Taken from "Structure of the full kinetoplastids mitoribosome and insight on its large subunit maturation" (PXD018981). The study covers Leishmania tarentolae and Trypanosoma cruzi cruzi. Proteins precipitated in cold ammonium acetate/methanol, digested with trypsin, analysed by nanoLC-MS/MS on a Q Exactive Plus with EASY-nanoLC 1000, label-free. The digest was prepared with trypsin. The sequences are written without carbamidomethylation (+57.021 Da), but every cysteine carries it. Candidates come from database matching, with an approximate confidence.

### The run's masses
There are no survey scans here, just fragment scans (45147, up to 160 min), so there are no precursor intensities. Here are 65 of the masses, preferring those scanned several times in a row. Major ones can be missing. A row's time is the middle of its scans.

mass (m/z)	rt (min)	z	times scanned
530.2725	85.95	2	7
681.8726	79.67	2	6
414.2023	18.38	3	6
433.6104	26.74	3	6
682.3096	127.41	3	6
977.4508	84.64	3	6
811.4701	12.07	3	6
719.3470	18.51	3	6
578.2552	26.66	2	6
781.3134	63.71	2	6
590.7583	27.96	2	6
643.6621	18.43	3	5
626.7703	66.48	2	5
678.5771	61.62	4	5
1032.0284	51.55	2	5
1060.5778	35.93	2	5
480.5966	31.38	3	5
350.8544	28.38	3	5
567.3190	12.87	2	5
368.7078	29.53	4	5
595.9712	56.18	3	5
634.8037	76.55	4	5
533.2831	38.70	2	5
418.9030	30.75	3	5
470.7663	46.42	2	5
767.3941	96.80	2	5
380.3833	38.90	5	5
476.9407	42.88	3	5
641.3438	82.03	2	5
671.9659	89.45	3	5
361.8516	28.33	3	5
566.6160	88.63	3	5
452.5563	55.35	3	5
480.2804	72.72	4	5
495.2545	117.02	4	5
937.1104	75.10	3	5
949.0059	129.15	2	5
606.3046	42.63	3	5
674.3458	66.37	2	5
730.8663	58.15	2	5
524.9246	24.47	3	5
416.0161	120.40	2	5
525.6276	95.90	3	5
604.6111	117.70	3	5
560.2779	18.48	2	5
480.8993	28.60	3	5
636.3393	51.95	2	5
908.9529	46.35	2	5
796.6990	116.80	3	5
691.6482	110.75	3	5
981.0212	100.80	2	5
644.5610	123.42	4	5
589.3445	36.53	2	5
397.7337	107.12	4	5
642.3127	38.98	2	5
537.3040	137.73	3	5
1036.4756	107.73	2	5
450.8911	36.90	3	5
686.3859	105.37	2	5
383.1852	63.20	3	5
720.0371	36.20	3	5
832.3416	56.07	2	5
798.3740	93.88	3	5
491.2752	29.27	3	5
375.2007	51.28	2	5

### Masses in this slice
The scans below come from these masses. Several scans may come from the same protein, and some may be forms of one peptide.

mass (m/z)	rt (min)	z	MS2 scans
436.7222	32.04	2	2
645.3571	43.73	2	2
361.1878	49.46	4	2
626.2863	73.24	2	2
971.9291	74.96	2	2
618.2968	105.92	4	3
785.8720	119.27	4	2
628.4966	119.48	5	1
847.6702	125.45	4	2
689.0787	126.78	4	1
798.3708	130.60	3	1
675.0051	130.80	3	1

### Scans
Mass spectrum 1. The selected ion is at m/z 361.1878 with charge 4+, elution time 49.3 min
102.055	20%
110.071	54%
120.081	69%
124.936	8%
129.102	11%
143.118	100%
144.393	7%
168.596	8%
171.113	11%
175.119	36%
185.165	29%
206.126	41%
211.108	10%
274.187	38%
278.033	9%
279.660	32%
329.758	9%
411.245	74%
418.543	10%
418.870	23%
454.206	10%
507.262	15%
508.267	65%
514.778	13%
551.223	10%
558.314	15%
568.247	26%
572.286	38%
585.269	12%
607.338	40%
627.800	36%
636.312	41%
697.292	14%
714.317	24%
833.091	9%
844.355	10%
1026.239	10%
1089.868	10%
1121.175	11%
Identified fragments: y1 +R at 175.119; y2 +V at 274.187; y3 +H at 411.245; y3^2 at 206.126; y4 +F at 558.314; y4^2 at 279.660; y9^2 at 572.286; y10^2 +Q at 636.312; b2 +AV at 171.113; y10-NH3^2 at 627.800; a2 at 143.118; Imm-E at 102.055; Imm-H at 110.071; Imm-F at 120.081
Peptide: AVQDRANEFHVR [0.99]

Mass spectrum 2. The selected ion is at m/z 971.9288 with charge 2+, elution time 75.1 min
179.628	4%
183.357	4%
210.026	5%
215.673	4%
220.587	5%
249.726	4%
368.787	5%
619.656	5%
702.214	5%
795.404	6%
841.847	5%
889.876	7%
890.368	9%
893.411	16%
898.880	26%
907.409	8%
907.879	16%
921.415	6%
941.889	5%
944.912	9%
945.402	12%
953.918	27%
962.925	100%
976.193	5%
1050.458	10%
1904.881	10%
Identified fragments: -
Peptide: no peptide assigned

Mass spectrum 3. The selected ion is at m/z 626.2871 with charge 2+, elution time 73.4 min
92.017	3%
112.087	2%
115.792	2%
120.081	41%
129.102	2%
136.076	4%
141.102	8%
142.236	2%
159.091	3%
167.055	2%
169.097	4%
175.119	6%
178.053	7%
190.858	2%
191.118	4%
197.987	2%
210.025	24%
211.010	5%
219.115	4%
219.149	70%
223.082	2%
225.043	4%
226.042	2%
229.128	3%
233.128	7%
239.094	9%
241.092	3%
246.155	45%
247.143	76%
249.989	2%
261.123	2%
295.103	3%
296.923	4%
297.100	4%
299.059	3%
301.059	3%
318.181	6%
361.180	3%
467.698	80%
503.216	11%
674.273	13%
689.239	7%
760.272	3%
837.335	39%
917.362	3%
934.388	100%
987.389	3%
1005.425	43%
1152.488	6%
Identified fragments: y1 +R at 175.119; y2 +A at 246.155; y9 at 1005.425; y9^2 at 503.216; y10 +F at 1152.488; b2 +VF at 247.143; y2-NH3 at 229.128; a2 at 219.149; Imm-R-NH3 at 112.087; Imm-F at 120.081
Peptide: VFPMSEGEEAR [0.25]

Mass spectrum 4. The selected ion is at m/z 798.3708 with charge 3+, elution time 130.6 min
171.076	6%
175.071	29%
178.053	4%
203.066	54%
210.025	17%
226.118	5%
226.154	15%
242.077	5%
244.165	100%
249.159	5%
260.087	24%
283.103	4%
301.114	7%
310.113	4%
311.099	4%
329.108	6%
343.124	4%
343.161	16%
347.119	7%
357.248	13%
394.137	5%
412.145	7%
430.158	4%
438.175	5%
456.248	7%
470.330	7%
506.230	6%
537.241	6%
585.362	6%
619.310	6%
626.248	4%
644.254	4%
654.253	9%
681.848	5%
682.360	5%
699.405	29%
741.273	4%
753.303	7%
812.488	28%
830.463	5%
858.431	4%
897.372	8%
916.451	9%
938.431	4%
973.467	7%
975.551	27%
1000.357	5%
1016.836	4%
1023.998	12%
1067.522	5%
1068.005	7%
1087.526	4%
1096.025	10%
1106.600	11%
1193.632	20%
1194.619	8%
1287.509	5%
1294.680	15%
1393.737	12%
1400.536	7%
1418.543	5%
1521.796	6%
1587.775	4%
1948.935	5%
Identified fragments: y2 +PK at 244.165; y3 +L at 357.248; y4 +L at 470.330; y5 +D at 585.362; y6 +N at 699.405; y7 +L at 812.488; y8 +Y at 975.551; y9 +M at 1106.600; y10 +S at 1193.632; y11 +T at 1294.680; y12 +V at 1393.737; y13 +Q at 1521.796; y15^2 +GH at 858.431; y17^2 +DN(deam) at 973.467; y18^2 +T at 1023.998; y19^2 +S at 1067.522; y20^2 +G at 1096.025; b2 +SD at 203.066; b3 +G at 260.087; b4 +S at 347.119; b10 at 1000.357; b13 +VTS at 1287.509; b13^2 at 644.254; b14 +M at 1418.543; y2-H2O at 226.154; b3-H2O at 242.077; b4-H2O at 329.108; b5-H2O at 430.158; b14-H2O at 1400.536; a2 at 175.071; internal N(deam)GH at 310.113; internal LND at 343.161; internal N(deam)GHQ at 438.175; internal LNDL at 456.248
Peptide: SDGSTDN(deam)GHQVTSMYLNDLLPK [0.95]

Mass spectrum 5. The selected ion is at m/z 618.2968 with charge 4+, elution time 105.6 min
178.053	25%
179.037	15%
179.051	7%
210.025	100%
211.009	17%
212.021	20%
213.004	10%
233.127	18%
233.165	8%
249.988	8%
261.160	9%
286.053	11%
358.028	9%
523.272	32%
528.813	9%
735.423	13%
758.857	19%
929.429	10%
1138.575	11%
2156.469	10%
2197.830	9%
Identified fragments: -
Peptide: no reliable match

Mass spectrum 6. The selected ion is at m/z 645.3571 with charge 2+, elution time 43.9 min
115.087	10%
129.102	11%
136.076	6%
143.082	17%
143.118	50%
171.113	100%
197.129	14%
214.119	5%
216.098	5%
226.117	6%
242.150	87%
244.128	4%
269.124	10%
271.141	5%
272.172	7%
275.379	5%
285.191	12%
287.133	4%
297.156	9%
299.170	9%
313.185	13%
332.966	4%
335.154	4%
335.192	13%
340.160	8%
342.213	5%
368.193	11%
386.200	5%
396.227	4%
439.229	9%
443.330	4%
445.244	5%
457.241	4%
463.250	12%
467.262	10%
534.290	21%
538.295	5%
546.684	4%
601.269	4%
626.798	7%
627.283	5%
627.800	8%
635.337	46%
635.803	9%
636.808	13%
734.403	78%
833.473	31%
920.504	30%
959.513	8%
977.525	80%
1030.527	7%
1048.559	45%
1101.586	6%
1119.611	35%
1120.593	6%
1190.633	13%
Identified fragments: y9 at 977.525; y10 +A at 1048.559; y11 +A at 1119.611; y12 +A at 1190.633; b2 +VA at 171.113; b3 +A at 242.150; b4 +A at 313.185; b11 at 959.513; y11-H2O at 1101.586; a2 at 143.118; a4 at 285.191; internal AA-CO at 115.087; internal AA at 143.082; internal AAA at 214.119; internal SVG-H2O at 226.117; internal SVG at 244.128
Peptide: VAAASSVGMKGRR [0.45]

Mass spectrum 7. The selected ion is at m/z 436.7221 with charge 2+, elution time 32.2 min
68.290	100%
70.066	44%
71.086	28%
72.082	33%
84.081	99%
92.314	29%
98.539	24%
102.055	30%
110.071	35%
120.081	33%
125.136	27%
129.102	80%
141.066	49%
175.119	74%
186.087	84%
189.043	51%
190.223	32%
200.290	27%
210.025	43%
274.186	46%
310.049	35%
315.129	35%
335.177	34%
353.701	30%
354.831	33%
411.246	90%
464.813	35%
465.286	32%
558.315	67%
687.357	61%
Relative to scan 1, this peptide measures about 569.29 Da lighter. Shared peaks include that scan's y1, y2, y3 and y4.
Identified fragments: y1 +R at 175.119; y2 +V at 274.186; y3 +H at 411.246; y4 +F at 558.315; y5 +E at 687.357; b2 +AN at 186.087; b3 +E at 315.129; y5-H2O^2 at 335.177; Imm-V at 72.082; Imm-E at 102.055; Imm-H at 110.071; Imm-F at 120.081
Peptide: ANEFHVR [0.99]

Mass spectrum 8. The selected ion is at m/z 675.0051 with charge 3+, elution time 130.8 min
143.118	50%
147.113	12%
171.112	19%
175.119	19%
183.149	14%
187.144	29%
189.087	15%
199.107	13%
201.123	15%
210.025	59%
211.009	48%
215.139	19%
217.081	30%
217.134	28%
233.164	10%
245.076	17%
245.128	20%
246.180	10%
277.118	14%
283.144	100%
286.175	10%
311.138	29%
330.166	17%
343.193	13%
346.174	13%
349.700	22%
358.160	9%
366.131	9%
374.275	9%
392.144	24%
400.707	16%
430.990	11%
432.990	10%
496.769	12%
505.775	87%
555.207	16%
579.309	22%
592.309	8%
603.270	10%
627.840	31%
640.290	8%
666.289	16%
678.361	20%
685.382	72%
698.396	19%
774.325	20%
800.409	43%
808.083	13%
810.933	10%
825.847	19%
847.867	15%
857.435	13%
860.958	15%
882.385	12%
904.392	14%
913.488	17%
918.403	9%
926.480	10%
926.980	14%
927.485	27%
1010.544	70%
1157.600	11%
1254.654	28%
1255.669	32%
Identified fragments: y1 +R at 175.119; y6 at 685.382; y6^2 at 343.193; y7 +N(deam) at 800.409; y7^2 at 400.707; y8 +L at 913.488; y9 +P at 1010.544; y9^2 at 505.775; y10 +F at 1157.600; y10^2 at 579.309; y11 +P at 1254.654; y11^2 at 627.840; y12^2 +T at 678.361; b2 +YF at 311.138; b4 +ED at 555.207; a2 at 283.144; internal TP-CO at 171.112; internal IT-CO at 187.144; internal TP at 199.107; internal IT at 215.139; internal ED-CO at 217.081; internal PF-CO at 217.134; internal ED at 245.076; internal PF at 245.128; internal FE at 277.118; internal DIT at 330.166; internal TPF at 346.174; internal EDI at 358.160; internal FED at 392.144
Peptide: YFEDITPFPLN(deam)GPKMPR [0.99]

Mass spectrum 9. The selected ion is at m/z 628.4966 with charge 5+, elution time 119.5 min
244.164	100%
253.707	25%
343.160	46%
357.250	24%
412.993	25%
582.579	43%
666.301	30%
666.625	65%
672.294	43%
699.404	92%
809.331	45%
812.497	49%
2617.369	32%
Relative to scan 4, the neutral mass is about 745.36 Da heavier. Recurring here: scan 4's y2, y3, y6 and y7.
Identified fragments: y2 +PK at 244.164; y3 +L at 357.250; y6 +NDL at 699.404; y7 +L at 812.497; b16^2 at 809.331; b17^3 +Q at 582.579; internal LND at 343.160
Peptide: GGDRGFRSDGSTDN(deam)GHQVTSMYLNDLLPK [0.60]

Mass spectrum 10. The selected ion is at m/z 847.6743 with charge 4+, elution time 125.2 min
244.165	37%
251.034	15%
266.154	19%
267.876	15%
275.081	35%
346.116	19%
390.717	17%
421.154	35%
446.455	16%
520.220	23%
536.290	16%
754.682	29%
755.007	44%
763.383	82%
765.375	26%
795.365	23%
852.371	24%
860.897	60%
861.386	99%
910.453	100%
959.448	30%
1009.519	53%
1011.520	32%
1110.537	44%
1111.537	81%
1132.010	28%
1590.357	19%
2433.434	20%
Identified fragments: -
Peptide: no peptide assigned

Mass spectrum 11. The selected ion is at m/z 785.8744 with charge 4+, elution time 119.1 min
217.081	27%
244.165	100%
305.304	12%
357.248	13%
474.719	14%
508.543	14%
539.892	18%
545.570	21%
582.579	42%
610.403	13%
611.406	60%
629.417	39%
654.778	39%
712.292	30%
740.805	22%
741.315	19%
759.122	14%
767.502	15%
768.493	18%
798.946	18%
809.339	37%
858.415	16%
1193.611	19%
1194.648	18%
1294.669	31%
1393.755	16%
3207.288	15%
Identified fragments: y2 +PK at 244.165; y3 +L at 357.248; y10 at 1193.611; y11 +T at 1294.669; y12 +V at 1393.755; b9^2 at 474.719; b13^2 at 654.778; b14^2 +N(deam) at 712.292; b15^2 +G at 740.805; b16^2 +H at 809.339; b16^3 at 539.892; b17^3 +Q at 582.579; internal TD at 217.081
Peptide: GGDRGFRSDGSTDN(deam)GHQVTSMYLNDLLPK as its M+2 isotope [0.90]

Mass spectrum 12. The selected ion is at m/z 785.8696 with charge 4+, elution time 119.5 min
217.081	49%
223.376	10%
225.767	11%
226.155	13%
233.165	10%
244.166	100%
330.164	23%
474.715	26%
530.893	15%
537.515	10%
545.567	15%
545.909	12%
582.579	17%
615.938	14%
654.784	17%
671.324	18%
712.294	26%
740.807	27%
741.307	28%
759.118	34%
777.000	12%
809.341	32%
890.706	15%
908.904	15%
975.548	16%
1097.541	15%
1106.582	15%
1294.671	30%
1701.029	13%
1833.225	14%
Identified fragments: y2 +PK at 244.166; y8 at 975.548; y9 +M at 1106.582; y11 +TS at 1294.671; b9^2 at 474.715; b13^2 at 654.784; b14^2 +N(deam) at 712.294; b15^2 +G at 740.807; b16^2 +H at 809.341; b17^3 +Q at 582.579; y2-H2O at 226.155; internal TD at 217.081; b15^2 iso1 at 741.307
Peptide: GGDRGFRSDGSTDN(deam)GHQVTSMYLNDLLPK as its M+2 isotope [0.90]

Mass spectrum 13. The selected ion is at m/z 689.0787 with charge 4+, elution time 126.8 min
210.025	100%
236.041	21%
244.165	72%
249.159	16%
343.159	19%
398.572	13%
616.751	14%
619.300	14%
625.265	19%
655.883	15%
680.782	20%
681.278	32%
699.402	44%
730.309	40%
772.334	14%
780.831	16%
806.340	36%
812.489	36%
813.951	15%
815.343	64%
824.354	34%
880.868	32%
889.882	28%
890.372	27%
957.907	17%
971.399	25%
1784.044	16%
Relative to scan 4, this peptide measures about 360.20 Da heavier. Shared peaks include that scan's y2, y6 and y7. Moved by the same mass, divided by the ion's charge: that scan's b13^2 to 824.354 (b16^2 here).
Identified fragments: y2 +PK at 244.165; y6 at 699.402; y7 +L at 812.489; b12^2 at 616.751; b13^2 +Q at 680.782; b14^2 +V at 730.309; b15^2 +T at 780.831; b16^2 +S at 824.354; b17^2 +M at 889.882; b18^2 +Y at 971.399; b15-NH3^2 at 772.334; b16-H2O^2 at 815.343; b17-H2O^2 at 880.868; internal LND at 343.159; b13^2 iso1 at 681.278
Peptide: GFRSDGSTDN(deam)GHQVTSMYLNDLLPK [0.75]

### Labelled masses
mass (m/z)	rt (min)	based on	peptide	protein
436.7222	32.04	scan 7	ANEFHVR	Uncharacterized protein (A0A2V2XA37)
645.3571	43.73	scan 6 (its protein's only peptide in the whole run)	VAAASSVGMKGRR (only a guess)	Uncharacterized protein (A0A7J6XV69), if the peptide is right (rests on one peptide)
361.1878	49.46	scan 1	AVQDRANEFHVR	Uncharacterized protein (A0A2V2XA37)
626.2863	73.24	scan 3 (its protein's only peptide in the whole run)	VFPMSEGEEAR (only a guess)	Uncharacterized protein (A0A640KJK2), if the peptide is right (rests on one peptide)
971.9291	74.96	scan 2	unknown	-
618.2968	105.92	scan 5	unknown	-
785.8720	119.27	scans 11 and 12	GGDRGFRSDGSTDN(deam)GHQVTSMYLNDLLPK as its M+2 isotope	Uncharacterized protein (A0A2V2XA37)
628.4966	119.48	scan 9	GGDRGFRSDGSTDN(deam)GHQVTSMYLNDLLPK (uncertain)	Uncharacterized protein (A0A2V2XA37), if the peptide is right
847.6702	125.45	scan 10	unknown	-
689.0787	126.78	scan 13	GFRSDGSTDN(deam)GHQVTSMYLNDLLPK (uncertain)	Uncharacterized protein (A0A2V2XA37), if the peptide is right
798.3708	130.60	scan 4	SDGSTDN(deam)GHQVTSMYLNDLLPK	Uncharacterized protein (A0A2V2XA37)
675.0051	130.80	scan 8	YFEDITPFPLN(deam)GPKMPR	Uncharacterized protein (A0A2V2XA37)

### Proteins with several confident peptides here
- Scans 1, 4, 7, 8, 11 and 12: 5 peptides of Uncharacterized protein (C3747_19g297, A0A2V2XA37, Trypanosoma cruzi). These scans cover residues 228-256 and 293-321 of its 325 residues. Scans 9 and 13 may belong here too.